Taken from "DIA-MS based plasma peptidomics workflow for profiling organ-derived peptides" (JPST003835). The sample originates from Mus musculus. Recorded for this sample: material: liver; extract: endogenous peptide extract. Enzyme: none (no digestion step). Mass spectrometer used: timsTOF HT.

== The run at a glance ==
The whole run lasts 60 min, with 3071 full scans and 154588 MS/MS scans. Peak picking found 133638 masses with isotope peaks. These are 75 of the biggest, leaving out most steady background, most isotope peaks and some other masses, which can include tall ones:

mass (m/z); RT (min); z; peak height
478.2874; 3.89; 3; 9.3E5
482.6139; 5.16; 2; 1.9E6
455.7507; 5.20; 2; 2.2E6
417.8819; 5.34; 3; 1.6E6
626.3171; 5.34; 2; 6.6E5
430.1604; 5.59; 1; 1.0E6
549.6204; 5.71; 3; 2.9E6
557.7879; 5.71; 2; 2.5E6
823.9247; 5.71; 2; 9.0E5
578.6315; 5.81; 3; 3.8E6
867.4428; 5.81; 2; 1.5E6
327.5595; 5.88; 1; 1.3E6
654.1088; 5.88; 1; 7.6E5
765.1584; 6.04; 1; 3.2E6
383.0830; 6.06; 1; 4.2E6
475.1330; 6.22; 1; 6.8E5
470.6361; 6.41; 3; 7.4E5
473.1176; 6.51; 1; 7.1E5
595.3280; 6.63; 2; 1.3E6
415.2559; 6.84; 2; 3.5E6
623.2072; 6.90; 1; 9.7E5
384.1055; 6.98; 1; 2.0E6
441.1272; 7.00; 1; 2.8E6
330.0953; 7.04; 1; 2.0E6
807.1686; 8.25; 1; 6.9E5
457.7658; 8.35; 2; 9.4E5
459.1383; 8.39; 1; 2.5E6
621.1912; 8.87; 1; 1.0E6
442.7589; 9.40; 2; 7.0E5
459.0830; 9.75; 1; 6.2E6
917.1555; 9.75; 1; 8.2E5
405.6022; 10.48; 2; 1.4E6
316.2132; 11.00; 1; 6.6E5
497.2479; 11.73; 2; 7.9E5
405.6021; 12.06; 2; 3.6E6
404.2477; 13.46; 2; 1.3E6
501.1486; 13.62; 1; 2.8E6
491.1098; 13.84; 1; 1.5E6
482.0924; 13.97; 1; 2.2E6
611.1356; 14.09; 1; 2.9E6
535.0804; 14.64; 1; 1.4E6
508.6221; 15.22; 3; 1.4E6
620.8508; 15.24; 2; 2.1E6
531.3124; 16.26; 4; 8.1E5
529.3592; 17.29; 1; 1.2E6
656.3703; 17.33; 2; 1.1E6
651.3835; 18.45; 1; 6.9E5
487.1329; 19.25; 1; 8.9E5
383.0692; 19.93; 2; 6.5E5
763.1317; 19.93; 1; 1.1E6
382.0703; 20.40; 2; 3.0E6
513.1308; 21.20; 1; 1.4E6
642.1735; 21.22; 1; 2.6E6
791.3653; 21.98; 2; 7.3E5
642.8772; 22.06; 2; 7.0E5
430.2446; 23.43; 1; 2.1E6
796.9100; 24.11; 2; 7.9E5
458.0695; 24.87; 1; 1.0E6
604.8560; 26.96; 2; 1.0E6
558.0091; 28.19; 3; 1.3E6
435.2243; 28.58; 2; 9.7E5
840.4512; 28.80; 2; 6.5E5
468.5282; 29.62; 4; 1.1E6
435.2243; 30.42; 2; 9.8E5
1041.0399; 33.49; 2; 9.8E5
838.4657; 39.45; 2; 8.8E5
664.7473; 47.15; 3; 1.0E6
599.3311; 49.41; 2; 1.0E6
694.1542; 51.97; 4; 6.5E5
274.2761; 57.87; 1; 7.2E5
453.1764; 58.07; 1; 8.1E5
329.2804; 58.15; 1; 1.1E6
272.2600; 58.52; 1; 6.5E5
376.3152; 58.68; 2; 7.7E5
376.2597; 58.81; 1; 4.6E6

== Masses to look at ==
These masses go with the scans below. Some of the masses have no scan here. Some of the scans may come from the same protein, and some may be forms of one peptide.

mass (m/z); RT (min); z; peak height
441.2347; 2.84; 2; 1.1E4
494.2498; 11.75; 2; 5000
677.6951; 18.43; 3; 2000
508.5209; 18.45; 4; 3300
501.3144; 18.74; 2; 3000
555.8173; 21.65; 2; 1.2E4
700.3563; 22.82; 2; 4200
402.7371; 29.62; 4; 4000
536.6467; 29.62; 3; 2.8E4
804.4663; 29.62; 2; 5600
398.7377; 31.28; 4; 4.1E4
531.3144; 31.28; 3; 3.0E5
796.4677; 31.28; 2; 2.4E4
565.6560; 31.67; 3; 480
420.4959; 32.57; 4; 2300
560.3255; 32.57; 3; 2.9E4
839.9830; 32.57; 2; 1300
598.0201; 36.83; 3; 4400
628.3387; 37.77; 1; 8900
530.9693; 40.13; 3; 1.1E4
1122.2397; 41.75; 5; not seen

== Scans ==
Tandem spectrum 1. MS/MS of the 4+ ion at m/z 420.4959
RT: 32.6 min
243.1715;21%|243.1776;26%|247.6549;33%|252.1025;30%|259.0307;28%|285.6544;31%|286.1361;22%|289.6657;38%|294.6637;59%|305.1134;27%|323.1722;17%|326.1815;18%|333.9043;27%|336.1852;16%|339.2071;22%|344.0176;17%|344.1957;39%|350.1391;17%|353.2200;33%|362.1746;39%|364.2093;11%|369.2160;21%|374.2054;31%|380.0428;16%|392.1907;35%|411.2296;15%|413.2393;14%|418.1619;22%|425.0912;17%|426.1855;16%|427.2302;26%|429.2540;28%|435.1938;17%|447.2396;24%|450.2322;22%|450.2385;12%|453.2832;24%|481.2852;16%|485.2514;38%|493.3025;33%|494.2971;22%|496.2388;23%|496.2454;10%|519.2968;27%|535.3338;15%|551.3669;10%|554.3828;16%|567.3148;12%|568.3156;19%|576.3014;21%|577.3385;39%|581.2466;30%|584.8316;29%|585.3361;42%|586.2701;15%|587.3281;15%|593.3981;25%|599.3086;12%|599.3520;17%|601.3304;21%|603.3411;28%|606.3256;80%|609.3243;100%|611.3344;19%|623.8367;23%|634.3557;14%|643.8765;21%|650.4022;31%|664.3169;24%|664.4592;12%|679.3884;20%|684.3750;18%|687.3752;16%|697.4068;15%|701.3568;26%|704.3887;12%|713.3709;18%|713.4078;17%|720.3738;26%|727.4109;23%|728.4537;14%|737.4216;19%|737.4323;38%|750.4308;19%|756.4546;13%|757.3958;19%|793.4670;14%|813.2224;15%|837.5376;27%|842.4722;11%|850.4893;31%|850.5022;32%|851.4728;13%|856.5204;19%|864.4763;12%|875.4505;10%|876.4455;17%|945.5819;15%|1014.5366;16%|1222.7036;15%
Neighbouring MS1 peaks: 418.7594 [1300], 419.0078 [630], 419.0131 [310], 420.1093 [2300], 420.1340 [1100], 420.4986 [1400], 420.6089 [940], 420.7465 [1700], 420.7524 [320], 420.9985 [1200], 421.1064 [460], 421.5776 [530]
Matched peaks: y4 at 494.30; y4^2 at 247.65; y5 +D at 609.32; y6 +K at 737.42; y6^2 at 369.22; y7 +L at 850.50; y10 +QMI at 1222.70; b3 +SQK at 344.20; b5 +LQ at 585.34; y2-17 at 243.17; y8-18 at 945.58; y10-17^2 at 603.34; b3-18 at 326.18; b5-18 at 567.31; b5-17 at 568.32; b10-17^2 at 584.83
Leading candidate: SQKLQMILKDYAKL 99%
Protein: Peroxisomal multifunctional enzyme type 2 (Hsd17b4, P51660)

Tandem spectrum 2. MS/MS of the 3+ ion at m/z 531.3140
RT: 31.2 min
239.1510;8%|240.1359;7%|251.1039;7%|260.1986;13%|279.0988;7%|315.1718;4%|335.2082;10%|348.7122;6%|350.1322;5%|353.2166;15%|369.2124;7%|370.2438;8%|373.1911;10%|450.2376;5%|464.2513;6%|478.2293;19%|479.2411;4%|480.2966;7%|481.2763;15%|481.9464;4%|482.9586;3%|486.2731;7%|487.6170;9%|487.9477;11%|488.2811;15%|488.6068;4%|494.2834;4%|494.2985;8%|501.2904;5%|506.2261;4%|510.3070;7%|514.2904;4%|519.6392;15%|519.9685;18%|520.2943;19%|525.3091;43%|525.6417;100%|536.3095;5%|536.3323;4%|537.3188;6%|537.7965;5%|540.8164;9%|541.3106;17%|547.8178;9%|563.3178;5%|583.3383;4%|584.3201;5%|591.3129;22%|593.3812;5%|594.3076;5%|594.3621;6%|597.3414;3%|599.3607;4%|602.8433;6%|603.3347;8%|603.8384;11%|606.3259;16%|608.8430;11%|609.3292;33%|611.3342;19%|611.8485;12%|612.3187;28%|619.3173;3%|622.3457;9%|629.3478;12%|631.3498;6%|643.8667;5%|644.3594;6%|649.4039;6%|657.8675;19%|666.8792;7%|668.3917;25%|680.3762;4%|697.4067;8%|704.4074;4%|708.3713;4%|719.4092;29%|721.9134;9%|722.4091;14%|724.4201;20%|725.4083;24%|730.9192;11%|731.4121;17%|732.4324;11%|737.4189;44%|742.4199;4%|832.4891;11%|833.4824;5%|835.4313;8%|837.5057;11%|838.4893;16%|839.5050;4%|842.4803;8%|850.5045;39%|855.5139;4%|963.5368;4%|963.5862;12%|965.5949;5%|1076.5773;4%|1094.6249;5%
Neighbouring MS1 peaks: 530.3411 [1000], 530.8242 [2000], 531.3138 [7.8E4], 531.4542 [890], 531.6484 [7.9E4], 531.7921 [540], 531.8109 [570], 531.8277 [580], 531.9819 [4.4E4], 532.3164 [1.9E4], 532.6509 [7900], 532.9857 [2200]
Relative to scan 1, this peptide measures about 87.03 Da lighter. The peaks in common include scan 1's y4, y5, y6, y6^2 and y7.
Matched peaks: y2 +KL at 260.20; y4 +YA at 494.30; y5 +D at 609.33; y6 +K at 737.42; y6^2 at 369.21; y7 +L at 850.50; y8 +I at 963.59; y9 +M at 1094.62; y9^2 at 547.82; y10^2 +Q at 611.85; y11^2 +L at 668.39; y12^2 +K at 732.43; b3 +QKL at 370.24; b5 +QM at 629.35; b5^2 at 315.17; b6 +I at 742.42; b7 +L at 855.51; b10^2 +KDY at 631.35; b11^2 +A at 666.88; b12^2 +K at 730.92; y5-18 at 591.31; y6-18 at 719.41; y7-18 at 832.49; y7-17 at 833.48; y10-18^2 at 602.84; y10-17^2 at 603.33; b2-18 at 239.15; b2-17 at 240.14; b3-17 at 353.22; b4-18 at 480.30; b4-17 at 481.28; b5-18 at 611.33; b5-17 at 612.32; b6-18 at 724.42; b6-17 at 725.41; b7-18 at 837.51; b7-17 at 838.49; b8-18 at 965.59; b9-18^2 at 540.82; b9-17^2 at 541.31; b10-18^2 at 622.35; b11-18^2 at 657.87; b12-18^2 at 721.91; b12-17^2 at 722.41; precursor-18^3 at 525.31; precursor-17^3 at 525.64; internal-DY-28 at 251.10; internal-DY at 279.10; internal-DYA at 350.13; internal-LQM at 373.19; internal-KDYA at 478.23; internal-LQMI at 486.27; y10-17^2+i at 603.84
Leading candidate: QKLQMILKDYAKL 99%
Protein: Peroxisomal multifunctional enzyme type 2 (Hsd17b4, P51660)

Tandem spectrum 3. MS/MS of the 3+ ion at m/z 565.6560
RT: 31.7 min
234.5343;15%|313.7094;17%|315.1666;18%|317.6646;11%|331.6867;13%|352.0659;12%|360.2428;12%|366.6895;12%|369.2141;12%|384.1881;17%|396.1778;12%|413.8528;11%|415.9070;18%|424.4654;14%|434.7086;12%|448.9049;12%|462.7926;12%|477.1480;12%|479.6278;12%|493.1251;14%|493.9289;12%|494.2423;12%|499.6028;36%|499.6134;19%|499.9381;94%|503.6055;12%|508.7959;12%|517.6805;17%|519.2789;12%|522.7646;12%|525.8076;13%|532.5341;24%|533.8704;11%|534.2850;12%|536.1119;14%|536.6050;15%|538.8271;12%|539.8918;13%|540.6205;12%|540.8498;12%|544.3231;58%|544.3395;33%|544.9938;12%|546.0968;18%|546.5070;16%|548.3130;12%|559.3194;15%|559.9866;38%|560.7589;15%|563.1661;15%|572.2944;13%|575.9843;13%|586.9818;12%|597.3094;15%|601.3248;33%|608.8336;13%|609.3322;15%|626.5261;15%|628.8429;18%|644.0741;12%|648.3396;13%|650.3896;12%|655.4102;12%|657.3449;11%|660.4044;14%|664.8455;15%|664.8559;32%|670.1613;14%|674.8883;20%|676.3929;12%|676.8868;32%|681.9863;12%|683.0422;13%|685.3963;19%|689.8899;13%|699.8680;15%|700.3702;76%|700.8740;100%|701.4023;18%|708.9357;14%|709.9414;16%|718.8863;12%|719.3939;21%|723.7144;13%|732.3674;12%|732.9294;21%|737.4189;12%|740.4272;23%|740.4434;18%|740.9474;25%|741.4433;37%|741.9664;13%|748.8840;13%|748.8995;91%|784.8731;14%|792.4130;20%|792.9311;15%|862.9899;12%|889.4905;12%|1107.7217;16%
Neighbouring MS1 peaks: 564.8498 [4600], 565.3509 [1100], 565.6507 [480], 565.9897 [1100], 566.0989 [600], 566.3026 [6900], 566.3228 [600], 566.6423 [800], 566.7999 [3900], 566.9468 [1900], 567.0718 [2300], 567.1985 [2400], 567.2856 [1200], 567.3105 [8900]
Compared with scan 1, the neutral mass is about 15.99 Da heavier. Recurring here: that scan's y5, y6 and y6^2.
Matched peaks: y5 at 609.33; y6 +K at 737.42; y6^2 at 369.21; y11^2 at 676.39; y12^2 +K at 740.43; b6 at 732.37; b6^2 at 366.69; b10^2 at 601.32; precursor-64^3 at 544.32; precursor-17^3 at 559.99
Leading candidate: SQKLQM[Oxidation]ILKDYAKL 90%
Protein: Peroxisomal multifunctional enzyme type 2 (Hsd17b4, P51660)

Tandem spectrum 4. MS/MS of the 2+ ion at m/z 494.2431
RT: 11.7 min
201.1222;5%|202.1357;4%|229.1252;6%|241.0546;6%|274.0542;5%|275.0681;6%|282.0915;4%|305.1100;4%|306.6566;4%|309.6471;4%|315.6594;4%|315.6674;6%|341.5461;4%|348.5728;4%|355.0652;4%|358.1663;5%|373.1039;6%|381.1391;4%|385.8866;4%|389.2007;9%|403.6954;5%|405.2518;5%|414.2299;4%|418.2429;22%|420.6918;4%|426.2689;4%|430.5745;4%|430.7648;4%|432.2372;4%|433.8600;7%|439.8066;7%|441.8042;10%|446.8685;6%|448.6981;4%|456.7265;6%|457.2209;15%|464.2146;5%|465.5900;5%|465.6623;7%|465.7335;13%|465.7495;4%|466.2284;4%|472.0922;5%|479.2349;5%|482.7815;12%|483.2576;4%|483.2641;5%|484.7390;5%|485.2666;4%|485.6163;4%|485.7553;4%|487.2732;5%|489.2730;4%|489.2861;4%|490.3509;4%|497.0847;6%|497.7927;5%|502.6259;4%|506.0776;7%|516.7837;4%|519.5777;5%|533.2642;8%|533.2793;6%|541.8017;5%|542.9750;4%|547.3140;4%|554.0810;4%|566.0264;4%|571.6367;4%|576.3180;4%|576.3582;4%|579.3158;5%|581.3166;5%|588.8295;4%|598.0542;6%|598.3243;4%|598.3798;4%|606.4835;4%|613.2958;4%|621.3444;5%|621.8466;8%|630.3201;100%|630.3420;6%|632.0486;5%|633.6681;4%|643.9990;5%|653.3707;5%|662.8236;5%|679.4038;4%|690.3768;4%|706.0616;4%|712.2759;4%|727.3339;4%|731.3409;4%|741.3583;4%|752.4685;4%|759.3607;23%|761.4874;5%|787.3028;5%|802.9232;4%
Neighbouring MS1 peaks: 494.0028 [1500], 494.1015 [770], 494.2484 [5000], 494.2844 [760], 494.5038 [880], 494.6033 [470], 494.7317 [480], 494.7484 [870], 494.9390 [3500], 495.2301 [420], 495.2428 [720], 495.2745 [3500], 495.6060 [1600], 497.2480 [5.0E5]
Matched peaks: nothing assigned
Leading candidate: unassigned

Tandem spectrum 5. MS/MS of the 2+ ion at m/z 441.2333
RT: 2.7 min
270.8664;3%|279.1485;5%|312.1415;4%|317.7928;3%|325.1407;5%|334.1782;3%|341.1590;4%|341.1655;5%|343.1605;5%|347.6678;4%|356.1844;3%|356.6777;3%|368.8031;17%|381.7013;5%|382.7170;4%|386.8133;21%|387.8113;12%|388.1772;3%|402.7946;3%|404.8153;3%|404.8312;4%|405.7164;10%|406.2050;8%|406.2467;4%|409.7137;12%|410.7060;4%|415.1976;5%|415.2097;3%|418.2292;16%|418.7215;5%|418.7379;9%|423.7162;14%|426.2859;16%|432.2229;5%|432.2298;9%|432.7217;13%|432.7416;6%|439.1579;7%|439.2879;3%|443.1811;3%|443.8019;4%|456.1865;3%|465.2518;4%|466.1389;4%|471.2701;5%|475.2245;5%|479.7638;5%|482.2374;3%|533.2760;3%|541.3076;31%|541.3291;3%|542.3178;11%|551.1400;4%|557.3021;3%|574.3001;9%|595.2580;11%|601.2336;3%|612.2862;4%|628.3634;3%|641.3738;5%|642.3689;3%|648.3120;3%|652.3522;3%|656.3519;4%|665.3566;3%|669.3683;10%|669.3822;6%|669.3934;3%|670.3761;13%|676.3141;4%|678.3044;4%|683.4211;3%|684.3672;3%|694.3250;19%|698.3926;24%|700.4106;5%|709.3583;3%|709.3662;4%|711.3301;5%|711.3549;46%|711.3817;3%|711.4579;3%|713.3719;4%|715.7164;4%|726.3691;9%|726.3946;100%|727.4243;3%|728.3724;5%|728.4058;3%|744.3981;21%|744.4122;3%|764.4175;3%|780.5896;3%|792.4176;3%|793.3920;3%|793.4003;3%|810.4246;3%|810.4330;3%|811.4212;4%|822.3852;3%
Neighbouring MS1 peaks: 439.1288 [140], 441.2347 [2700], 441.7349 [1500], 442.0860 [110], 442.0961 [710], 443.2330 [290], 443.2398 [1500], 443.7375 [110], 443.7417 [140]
Matched peaks: y3 +QGH at 341.16; y4 +D at 456.19; y5 +R at 612.29; y6 +V at 711.35; y6^2 at 356.18; y7 +V at 810.42; y7^2 at 405.72; b4 at 426.29; b5 +D at 541.31; b6 +Q at 669.37; b7 +G at 726.39; y4-17 at 439.16; y5-17 at 595.26; y6-17 at 694.33; y6-17^2 at 347.67; y7-18 at 792.42; y7-17 at 793.39; b6-17 at 652.35; b7-17 at 709.37; a6 at 641.37; a7 at 698.39; precursor-18^2 at 432.23; precursor-17^2 at 432.72
Leading candidate: AVVRDQGH 99%
Protein: Cytochrome P450 2D9 (Cyp2d9, P11714)

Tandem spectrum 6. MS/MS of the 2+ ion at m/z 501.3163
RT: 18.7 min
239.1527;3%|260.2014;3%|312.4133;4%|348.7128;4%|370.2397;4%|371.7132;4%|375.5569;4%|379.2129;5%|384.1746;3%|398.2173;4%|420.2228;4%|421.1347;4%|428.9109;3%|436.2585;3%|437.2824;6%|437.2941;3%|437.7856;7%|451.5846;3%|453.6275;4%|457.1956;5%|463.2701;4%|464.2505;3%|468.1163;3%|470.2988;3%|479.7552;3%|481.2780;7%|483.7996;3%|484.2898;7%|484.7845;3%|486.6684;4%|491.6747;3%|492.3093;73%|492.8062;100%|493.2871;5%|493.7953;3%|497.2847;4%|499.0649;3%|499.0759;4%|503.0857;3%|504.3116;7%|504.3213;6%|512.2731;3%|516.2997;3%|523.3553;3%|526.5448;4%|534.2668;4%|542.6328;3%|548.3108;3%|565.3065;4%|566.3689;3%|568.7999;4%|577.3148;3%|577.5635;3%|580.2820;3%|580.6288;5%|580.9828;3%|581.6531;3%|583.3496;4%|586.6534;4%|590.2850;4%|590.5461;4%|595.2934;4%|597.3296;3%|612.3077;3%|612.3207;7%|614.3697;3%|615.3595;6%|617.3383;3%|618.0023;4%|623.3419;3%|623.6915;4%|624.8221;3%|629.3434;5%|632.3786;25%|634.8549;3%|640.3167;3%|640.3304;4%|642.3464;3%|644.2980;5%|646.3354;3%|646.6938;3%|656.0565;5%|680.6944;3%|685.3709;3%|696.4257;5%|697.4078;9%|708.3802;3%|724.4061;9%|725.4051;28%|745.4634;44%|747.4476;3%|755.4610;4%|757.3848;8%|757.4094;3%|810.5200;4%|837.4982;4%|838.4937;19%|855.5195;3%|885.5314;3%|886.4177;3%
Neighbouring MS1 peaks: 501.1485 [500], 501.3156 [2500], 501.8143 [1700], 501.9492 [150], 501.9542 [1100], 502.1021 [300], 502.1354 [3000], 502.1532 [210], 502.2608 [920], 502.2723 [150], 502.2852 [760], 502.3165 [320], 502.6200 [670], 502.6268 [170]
Relative to scan 2, this peptide measures about 590.30 Da lighter. The peaks in common include scan 2's b5 and b7. Shifted by that mass, divided by the ion's charge: scan 2's y9 to 504.32 (y4 here), y12^2 to 437.28 (y7^2 here).
Matched peaks: y4 at 504.32; y5 +Q at 632.38; y6 +L at 745.46; y7^2 +K at 437.28; b5 at 629.34; b6^2 +I at 371.71; b7 +L at 855.52; b2-18 at 239.15; b4-17 at 481.28; b5-17 at 612.32; b6-17 at 725.41; b7-18 at 837.50; precursor-18^2 at 492.31
Leading candidate: QKLQMILK 99%
Protein: Peroxisomal multifunctional enzyme type 2 (Hsd17b4, P51660)

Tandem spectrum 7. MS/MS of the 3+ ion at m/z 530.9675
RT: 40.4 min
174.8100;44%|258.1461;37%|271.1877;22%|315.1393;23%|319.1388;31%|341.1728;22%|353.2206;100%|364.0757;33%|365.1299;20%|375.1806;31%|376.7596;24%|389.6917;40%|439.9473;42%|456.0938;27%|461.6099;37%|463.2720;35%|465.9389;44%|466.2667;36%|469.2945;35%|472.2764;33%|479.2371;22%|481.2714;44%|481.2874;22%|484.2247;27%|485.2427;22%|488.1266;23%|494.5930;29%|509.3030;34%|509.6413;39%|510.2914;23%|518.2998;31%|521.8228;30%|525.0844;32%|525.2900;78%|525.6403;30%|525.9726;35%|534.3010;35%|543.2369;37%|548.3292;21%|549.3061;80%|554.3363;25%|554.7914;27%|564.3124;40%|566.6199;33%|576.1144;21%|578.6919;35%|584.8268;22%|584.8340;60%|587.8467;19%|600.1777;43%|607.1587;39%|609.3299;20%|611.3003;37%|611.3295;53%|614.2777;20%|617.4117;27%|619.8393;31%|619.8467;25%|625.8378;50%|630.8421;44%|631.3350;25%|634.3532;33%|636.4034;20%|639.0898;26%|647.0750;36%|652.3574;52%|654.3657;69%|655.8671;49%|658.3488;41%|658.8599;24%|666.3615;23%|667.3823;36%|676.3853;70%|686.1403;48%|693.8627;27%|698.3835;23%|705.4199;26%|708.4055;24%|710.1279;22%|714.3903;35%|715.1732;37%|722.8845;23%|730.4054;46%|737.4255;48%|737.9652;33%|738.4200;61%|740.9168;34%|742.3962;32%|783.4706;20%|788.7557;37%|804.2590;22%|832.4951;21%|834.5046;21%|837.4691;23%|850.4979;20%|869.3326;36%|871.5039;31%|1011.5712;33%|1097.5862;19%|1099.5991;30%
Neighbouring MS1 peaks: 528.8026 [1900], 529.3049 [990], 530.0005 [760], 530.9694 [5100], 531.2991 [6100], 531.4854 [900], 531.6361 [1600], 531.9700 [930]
Relative to scan 2, the neutral mass is about 1.04 Da lighter. The peaks in common include that scan's y5, y6 and y7. Shifted by that mass, divided by the ion's charge: scan 2's b10^2 to 630.84, b11^2 to 666.36, b12^2 to 730.41.
Matched peaks: y5 at 609.33; y6 +K at 737.43; y7 +L at 850.50; y10^2 +QM[Oxidation]I at 619.85; y11^2 +L at 676.39; b3 +[Gln->pyro-Glu]-QKL at 353.22; b4 +Q at 481.27; b9 at 1097.59; b9^2 at 549.31; b10^2 +Y at 630.84; b11^2 +A at 666.36; b12^2 +K at 730.41; y7-18 at 832.50; y10-64^2 at 587.85; y10-17^2 at 611.33; y11-18^2 at 667.38; b4-18 at 463.27; b5-64 at 564.31; b7-17 at 837.47; precursor-64^3 at 509.64; precursor-17^3 at 525.29
Leading candidate: [Gln->pyro-Glu]-QKLQM[Oxidation]ILKDYAKL 99%
Protein: Peroxisomal multifunctional enzyme type 2 (Hsd17b4, P51660)

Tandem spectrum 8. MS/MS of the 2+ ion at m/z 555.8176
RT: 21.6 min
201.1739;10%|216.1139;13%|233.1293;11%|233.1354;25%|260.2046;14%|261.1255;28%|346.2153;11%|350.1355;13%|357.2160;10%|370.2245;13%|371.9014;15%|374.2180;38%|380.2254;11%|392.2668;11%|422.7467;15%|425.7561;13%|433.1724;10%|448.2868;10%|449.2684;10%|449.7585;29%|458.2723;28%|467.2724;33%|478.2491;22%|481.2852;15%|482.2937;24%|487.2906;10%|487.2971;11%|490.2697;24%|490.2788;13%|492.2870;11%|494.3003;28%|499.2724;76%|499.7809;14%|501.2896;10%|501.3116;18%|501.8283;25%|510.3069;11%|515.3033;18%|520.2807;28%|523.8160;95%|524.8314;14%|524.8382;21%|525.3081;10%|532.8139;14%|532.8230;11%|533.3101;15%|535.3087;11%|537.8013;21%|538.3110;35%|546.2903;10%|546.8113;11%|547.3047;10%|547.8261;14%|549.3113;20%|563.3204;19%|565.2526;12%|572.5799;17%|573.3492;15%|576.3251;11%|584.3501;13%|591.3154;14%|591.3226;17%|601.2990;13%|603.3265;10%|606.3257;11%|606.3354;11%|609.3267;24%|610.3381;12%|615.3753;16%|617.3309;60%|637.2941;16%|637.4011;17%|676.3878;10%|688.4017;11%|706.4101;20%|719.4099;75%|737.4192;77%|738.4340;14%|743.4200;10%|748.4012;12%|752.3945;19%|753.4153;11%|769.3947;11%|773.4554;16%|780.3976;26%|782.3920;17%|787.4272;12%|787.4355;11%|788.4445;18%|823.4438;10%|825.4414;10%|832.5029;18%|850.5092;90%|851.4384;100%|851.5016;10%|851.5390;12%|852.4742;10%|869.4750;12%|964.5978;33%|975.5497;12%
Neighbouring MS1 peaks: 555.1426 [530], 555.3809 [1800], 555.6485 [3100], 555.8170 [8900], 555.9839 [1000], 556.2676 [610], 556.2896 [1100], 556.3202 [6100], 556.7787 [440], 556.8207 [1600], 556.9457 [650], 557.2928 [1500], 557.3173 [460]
Relative to scan 7, this peptide measures about 480.26 Da lighter. Recurring here: scan 7's y5, y6 and y7. Shifted by that mass, divided by the ion's charge: scan 7's b9 to 617.33 (b5 here), b12^2 to 490.27 (b8^2 here).
Matched peaks: y4 at 494.30; y5 +D at 609.33; y6 +K at 737.42; y7 +L at 850.51; y7^2 at 425.76; y8^2 +I at 482.29; b2 +M[Oxidation]I at 261.13; b3 +L at 374.22; b5 +KD at 617.33; b6 +Y at 780.40; b7 +A at 851.44; b8^2 +K at 490.27; y5-18 at 591.32; y6-18 at 719.41; y7-18 at 832.50; b7-64 at 787.44; a2 at 233.13; a3 at 346.22; a7 at 823.44; precursor-64^2 at 523.82; precursor-18^2 at 546.81; precursor-17^2 at 547.30; internal-DYA at 350.14; internal-LKD at 357.22; internal-LKDY at 520.28
Leading candidate: M[Oxidation]ILKDYAKL 99%
Protein: Peroxisomal multifunctional enzyme type 2 (Hsd17b4, P51660)

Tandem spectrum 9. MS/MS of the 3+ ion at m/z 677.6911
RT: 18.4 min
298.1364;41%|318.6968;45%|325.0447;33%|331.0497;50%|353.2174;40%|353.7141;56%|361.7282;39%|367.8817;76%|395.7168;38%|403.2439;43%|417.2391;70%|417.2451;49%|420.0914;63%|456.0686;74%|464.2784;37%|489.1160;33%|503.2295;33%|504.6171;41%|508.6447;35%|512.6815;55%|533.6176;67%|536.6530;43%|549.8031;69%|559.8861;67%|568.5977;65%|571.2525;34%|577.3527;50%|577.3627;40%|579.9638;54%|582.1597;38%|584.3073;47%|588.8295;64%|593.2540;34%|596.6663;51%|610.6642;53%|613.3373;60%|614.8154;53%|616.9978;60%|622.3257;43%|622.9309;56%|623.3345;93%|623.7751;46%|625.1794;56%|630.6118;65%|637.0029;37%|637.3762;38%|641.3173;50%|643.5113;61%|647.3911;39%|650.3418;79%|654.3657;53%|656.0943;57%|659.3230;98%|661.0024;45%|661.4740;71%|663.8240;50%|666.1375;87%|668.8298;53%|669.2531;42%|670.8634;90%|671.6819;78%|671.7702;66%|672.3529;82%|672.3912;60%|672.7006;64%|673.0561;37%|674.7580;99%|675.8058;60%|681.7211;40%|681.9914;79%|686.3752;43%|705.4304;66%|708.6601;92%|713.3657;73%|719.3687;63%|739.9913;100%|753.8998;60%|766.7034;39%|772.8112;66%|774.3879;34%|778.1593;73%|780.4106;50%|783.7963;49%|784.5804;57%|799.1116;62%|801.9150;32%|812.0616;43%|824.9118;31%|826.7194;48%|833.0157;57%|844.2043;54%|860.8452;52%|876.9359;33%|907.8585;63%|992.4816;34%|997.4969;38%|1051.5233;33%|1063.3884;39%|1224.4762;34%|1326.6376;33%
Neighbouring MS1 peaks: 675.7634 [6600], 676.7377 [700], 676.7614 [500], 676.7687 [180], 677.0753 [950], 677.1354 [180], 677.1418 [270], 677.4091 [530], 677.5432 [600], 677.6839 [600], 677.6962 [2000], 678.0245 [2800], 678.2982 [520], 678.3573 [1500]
Matched peaks: y5^2 at 318.70; y9 at 1051.52; y11 +QF at 1326.64; y11^2 at 663.82; b4 at 464.28; b5 +L at 577.35; b6^2 +Q at 353.22; b7^2 +Q at 417.24; y14-18^2 at 824.91; precursor-18^3 at 671.68
Leading candidate: ARHVLQQFADNDVSRFK 90%
Protein: Peroxisomal multifunctional enzyme type 2 (Hsd17b4, P51660)

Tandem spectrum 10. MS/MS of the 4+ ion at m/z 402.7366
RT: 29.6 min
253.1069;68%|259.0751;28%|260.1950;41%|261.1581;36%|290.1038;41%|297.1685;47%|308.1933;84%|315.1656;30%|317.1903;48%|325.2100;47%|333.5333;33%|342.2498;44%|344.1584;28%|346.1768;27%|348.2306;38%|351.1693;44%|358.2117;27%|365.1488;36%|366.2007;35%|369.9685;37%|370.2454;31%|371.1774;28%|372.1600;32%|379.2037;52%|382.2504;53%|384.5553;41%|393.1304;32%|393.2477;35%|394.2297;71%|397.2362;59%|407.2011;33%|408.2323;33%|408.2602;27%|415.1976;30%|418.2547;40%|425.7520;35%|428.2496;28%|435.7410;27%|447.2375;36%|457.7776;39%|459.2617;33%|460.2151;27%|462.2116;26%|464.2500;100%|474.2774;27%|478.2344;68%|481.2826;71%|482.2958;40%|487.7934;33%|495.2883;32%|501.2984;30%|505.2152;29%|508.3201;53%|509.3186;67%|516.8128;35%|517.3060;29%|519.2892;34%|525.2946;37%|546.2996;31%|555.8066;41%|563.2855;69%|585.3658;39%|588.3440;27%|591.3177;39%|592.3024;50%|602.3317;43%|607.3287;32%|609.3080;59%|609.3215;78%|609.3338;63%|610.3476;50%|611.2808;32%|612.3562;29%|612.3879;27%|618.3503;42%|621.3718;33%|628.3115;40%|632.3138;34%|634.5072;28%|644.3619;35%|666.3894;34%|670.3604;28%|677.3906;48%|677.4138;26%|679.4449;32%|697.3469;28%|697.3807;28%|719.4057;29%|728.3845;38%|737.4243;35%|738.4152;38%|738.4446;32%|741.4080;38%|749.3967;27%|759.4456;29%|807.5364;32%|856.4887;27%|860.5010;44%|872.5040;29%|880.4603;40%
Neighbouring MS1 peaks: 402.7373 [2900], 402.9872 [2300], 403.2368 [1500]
Relative to scan 2, this peptide measures about 16.00 Da heavier. The peaks in common include that scan's b3, y2, y5 and y6. Shifted by that mass, divided by the ion's charge: that scan's y9^2 to 555.81.
Matched peaks: y2 +KL at 260.20; y5 +DYA at 609.32; y6 +K at 737.42; y7^2 +L at 425.75; y8^2 +I at 482.30; y9^2 +M[Oxidation] at 555.81; b3 +QKL at 370.25; y5-18 at 591.32; y5-17 at 592.30; y6-18 at 719.41; b4-17 at 481.28; b5-17 at 628.31; b6-17 at 741.41; a3 at 342.25
Leading candidate: QKLQM[Oxidation]ILKDYAKL 99%
Protein: Peroxisomal multifunctional enzyme type 2 (Hsd17b4, P51660)

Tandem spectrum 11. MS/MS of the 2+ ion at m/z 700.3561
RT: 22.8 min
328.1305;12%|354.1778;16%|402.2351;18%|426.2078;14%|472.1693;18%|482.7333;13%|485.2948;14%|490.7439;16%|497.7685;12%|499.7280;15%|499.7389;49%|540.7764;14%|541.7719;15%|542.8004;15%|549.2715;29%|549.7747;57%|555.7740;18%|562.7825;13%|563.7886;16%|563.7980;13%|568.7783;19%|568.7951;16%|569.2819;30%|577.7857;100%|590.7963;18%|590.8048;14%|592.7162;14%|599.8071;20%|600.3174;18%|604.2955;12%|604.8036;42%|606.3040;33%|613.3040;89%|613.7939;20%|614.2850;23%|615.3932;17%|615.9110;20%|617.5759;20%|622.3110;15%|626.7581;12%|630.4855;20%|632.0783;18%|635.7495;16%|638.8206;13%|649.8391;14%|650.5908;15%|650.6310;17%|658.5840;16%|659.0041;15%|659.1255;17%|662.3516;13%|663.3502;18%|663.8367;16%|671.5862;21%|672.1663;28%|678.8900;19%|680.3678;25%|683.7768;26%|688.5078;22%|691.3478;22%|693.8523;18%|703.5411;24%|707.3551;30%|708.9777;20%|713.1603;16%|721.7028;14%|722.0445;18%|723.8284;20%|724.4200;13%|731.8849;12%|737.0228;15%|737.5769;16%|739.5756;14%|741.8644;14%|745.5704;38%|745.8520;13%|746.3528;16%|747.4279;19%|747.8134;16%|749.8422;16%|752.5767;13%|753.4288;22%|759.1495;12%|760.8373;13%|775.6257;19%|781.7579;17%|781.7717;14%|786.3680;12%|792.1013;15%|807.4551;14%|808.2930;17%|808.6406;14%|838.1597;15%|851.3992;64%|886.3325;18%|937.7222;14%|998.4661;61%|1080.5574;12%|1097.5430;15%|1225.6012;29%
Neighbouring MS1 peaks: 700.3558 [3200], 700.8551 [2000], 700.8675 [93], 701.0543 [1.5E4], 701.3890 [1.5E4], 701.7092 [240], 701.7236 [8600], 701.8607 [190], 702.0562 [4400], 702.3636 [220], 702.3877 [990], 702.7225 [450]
Matched peaks: y5 at 402.24; b7 at 606.30; b8 +T at 707.36; b8^2 at 354.18; b10 +SG at 851.40; b10^2 at 426.21; b11 +F at 998.47; b11^2 at 499.74; b12 +V at 1097.54; b12^2 at 549.27; b13^2 +G at 577.79; b14 +A at 1225.60; b14^2 at 613.30; b13-18^2 at 568.78; b14-18^2 at 604.30; precursor-18^2 at 691.35
Leading candidate: SHAAPAATSGFVGAVG 90%
Protein: Peroxisomal multifunctional enzyme type 2 (Hsd17b4, P51660)

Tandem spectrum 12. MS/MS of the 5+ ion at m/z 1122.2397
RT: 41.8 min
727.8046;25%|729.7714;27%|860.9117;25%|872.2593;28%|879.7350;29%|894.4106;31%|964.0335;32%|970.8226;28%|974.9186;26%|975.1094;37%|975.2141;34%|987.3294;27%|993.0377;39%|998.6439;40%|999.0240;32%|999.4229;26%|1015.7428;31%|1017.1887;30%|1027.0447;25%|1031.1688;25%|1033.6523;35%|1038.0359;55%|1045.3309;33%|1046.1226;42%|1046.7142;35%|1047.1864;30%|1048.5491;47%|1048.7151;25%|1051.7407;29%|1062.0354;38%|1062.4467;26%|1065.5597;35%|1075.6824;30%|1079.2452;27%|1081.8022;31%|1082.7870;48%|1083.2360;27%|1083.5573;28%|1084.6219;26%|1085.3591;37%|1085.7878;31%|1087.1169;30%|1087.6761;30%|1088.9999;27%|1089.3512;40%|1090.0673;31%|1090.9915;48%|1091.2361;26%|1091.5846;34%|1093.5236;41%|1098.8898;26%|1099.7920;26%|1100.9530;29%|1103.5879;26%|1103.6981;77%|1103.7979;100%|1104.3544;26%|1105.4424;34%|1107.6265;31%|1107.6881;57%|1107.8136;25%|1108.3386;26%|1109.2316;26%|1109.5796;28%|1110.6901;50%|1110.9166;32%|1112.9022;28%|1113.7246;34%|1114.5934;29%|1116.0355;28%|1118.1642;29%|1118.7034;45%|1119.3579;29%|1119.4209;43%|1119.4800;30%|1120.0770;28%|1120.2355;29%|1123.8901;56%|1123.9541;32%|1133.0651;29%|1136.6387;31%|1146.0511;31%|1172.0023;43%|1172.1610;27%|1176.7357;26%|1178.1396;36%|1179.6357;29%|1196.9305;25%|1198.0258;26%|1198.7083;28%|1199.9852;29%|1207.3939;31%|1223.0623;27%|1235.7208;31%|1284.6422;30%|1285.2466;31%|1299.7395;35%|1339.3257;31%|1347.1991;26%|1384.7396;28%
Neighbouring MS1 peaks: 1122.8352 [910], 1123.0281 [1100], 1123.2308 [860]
Matched peaks: nothing assigned
Leading candidate: unknown

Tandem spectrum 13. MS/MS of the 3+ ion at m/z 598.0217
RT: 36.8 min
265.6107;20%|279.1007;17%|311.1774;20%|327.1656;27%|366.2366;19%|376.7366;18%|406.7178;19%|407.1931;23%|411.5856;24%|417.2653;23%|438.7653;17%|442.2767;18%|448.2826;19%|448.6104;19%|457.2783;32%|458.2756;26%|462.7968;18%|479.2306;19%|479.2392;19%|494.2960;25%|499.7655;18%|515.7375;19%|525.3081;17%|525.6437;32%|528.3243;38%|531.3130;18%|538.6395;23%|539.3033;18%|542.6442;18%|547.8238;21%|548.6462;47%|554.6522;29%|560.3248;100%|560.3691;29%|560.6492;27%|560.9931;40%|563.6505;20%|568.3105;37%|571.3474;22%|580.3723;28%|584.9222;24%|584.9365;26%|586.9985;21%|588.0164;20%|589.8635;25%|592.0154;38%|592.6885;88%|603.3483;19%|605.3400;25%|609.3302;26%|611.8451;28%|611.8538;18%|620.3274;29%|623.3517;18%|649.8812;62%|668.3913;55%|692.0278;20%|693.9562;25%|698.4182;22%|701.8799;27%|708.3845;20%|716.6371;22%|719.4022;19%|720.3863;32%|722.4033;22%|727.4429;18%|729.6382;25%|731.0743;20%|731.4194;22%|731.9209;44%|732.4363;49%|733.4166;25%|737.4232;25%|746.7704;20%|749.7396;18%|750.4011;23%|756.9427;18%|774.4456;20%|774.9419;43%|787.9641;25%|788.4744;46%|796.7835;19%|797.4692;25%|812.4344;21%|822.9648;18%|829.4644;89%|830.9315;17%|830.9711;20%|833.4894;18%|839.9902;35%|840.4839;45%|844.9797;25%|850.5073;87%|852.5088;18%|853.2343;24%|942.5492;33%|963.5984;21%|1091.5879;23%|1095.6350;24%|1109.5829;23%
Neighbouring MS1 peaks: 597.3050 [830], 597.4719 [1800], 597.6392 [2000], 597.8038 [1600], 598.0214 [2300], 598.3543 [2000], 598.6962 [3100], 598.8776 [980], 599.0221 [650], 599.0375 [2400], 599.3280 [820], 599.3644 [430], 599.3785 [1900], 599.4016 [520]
Compared with scan 1, the neutral mass is about 113.09 Da heavier. The peaks in common include scan 1's y4, y5, y6 and y7. Moved by the same mass: scan 1's b3 to 457.28 (b4 here), b5 to 698.42 (b6 here).
Matched peaks: y4 at 494.30; y5 +D at 609.33; y6 +K at 737.42; y7 +L at 850.51; y8 +I at 963.60; y9^2 +M at 547.82; y10^2 +Q at 611.85; y11^2 +L at 668.39; y12^2 +K at 732.44; y13^3 +Q at 531.31; y14^2 +S at 839.99; y14^3 at 560.32; b4 at 457.28; b6 +LQ at 698.42; b7 +M at 829.46; b8 +I at 942.55; b9^2 +L at 528.32; b11^2 +KD at 649.88; b12^2 +Y at 731.42; b14^2 +AK at 830.97; y6-18 at 719.40; y6-17 at 720.39; y7-17 at 833.49; y9-17^2 at 539.30; y10-17^2 at 603.35; y13-17^2 at 787.96; b3-18 at 311.18; b7-17 at 812.43; b7-17^2 at 406.72; b12-18^2 at 722.40; precursor-18^3 at 592.02; internal-KDY at 407.19
Leading candidate: LSQKLQMILKDYAKL 99%
Protein: Peroxisomal multifunctional enzyme type 2 (Hsd17b4, P51660)

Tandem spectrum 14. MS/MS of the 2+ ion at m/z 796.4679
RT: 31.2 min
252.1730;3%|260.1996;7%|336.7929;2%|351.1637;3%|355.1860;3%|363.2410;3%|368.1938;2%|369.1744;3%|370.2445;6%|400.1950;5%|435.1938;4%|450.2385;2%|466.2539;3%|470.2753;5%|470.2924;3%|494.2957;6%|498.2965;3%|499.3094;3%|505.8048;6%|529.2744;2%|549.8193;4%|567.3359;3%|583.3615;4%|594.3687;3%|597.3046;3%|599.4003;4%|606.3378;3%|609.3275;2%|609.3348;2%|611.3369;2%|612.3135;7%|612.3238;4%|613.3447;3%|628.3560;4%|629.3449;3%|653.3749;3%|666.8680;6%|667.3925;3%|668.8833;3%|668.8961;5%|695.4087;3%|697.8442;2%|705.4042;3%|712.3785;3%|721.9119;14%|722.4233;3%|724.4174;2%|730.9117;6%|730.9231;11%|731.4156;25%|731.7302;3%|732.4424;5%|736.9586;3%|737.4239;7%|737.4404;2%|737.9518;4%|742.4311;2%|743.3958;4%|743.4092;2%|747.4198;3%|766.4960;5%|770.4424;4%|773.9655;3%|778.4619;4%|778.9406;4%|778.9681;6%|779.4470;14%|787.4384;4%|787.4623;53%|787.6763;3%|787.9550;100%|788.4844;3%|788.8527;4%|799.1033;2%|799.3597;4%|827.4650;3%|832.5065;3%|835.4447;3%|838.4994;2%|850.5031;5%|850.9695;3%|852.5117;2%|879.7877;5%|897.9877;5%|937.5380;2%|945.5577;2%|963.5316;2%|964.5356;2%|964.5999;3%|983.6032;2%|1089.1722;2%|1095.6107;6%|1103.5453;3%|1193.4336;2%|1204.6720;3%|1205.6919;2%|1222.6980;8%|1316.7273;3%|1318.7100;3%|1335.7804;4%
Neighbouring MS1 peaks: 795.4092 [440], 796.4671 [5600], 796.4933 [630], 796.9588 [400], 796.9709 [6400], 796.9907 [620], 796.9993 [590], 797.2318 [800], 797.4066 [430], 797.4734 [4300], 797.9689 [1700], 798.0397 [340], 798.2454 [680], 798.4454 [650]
The same neutral mass as scan 2, in a different charge state and at about the same time. The peaks in common include scan 2's b11^2, b12^2, y2, y4, y5, y6, y7 and y12^2.
Matched peaks: y2 +KL at 260.20; y4 +YA at 494.30; y5 +D at 609.33; y6 +K at 737.42; y7 +L at 850.50; y10 +QMI at 1222.70; y11 +L at 1335.78; y12^2 +K at 732.44; b3 +QKL at 370.24; b4 +Q at 498.30; b5 +M at 629.34; b6 +I at 742.43; b8 +LK at 983.60; b9^2 +D at 549.82; b11^2 +YA at 666.87; b12^2 +K at 730.92; y7-18 at 832.51; y10-18 at 1204.67; b5-18 at 611.34; b5-17 at 612.31; b6-18 at 724.42; b7-17 at 838.50; b12-18^2 at 721.91; precursor-18^2 at 787.46; precursor-17^2 at 787.96
Leading candidate: QKLQMILKDYAKL 99%
Protein: Peroxisomal multifunctional enzyme type 2 (Hsd17b4, P51660)

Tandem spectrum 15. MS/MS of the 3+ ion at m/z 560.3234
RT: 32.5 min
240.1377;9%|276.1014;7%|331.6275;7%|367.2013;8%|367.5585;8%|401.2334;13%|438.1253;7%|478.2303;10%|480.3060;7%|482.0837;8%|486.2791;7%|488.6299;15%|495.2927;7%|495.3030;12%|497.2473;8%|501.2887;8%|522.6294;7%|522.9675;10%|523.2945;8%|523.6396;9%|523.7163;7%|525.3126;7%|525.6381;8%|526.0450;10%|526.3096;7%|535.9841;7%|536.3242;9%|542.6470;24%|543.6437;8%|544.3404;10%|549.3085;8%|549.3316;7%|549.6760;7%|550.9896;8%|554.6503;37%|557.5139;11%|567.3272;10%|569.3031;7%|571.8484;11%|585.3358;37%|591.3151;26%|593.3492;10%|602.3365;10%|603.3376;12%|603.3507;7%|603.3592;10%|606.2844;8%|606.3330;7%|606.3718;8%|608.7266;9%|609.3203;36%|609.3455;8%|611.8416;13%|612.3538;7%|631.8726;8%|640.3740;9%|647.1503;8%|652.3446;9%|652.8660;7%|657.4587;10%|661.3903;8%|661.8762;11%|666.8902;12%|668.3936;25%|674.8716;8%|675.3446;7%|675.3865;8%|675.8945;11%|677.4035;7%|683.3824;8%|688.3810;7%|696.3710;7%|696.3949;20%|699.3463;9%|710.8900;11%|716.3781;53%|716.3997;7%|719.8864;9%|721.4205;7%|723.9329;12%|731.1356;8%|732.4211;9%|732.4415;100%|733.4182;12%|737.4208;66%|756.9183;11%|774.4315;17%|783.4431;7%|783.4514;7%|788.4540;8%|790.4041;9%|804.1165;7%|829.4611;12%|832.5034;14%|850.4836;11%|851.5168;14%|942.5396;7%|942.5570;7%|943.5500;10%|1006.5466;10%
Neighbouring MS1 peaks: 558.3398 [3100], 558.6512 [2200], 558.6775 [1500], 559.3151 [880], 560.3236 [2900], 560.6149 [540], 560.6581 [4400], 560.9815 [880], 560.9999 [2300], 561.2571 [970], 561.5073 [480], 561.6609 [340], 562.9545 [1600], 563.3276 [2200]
Same neutral mass as scan 1, at another charge and at about the same time. Recurring here: that scan's b5, y5 and y6.
Matched peaks: y5 at 609.32; y6 +K at 737.42; y10^2 at 611.84; y11^2 +L at 668.39; y12^2 +K at 732.44; y12^3 at 488.63; b5 at 585.34; b6 +M at 716.38; b7 +I at 829.46; b8 +L at 942.54; b11^2 +KDY at 674.87; b13^2 +AK at 774.43; y5-18 at 591.32; y7-18 at 832.50; y10-17^2 at 603.34; y12-17^2 at 723.93; b5-18 at 567.33; b6-17 at 699.35; a6 at 688.38; precursor-17^3 at 554.65; internal-KDYA at 478.23; internal-KLQM at 501.29
Leading candidate: SQKLQMILKDYAKL 99%
Protein: Peroxisomal multifunctional enzyme type 2 (Hsd17b4, P51660)

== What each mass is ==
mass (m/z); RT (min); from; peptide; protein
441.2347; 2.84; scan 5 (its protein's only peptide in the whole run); AVVRDQGH; Cyp2d9 (rests on one peptide)
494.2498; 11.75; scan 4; unlabelled; -
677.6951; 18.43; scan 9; ARHVLQQFADNDVSRFK; Hsd17b4
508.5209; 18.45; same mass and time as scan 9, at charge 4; ARHVLQQFADNDVSRFK; Hsd17b4
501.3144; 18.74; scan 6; QKLQMILK; Hsd17b4
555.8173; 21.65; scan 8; M[Oxidation]ILKDYAKL; Hsd17b4
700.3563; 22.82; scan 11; SHAAPAATSGFVGAVG; Hsd17b4
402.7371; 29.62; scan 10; QKLQM[Oxidation]ILKDYAKL; Hsd17b4
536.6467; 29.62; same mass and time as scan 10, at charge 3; QKLQM[Oxidation]ILKDYAKL; Hsd17b4
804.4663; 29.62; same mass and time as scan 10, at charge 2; QKLQM[Oxidation]ILKDYAKL; Hsd17b4
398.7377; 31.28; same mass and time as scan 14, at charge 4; QKLQMILKDYAKL; Hsd17b4
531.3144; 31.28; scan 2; QKLQMILKDYAKL; Hsd17b4
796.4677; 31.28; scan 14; QKLQMILKDYAKL; Hsd17b4
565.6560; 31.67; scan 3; SQKLQM[Oxidation]ILKDYAKL; Hsd17b4
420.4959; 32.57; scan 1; SQKLQMILKDYAKL; Hsd17b4
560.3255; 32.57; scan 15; SQKLQMILKDYAKL; Hsd17b4
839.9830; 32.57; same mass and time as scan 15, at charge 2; SQKLQMILKDYAKL; Hsd17b4
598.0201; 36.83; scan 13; LSQKLQMILKDYAKL; Hsd17b4
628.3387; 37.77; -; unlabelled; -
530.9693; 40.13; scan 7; [Gln->pyro-Glu]-QKLQM[Oxidation]ILKDYAKL; Hsd17b4
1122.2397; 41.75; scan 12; unlabelled; -

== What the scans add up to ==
- Scans 1, 2, 3, 6, 7, 8, 9, 10, 11, 13, 14 and 15: 7 peptides of Peroxisomal multifunctional enzyme type 2 (Hsd17b4, P51660). These scans cover residues 313-328, 540-556 and 721-735 of its 735 residues.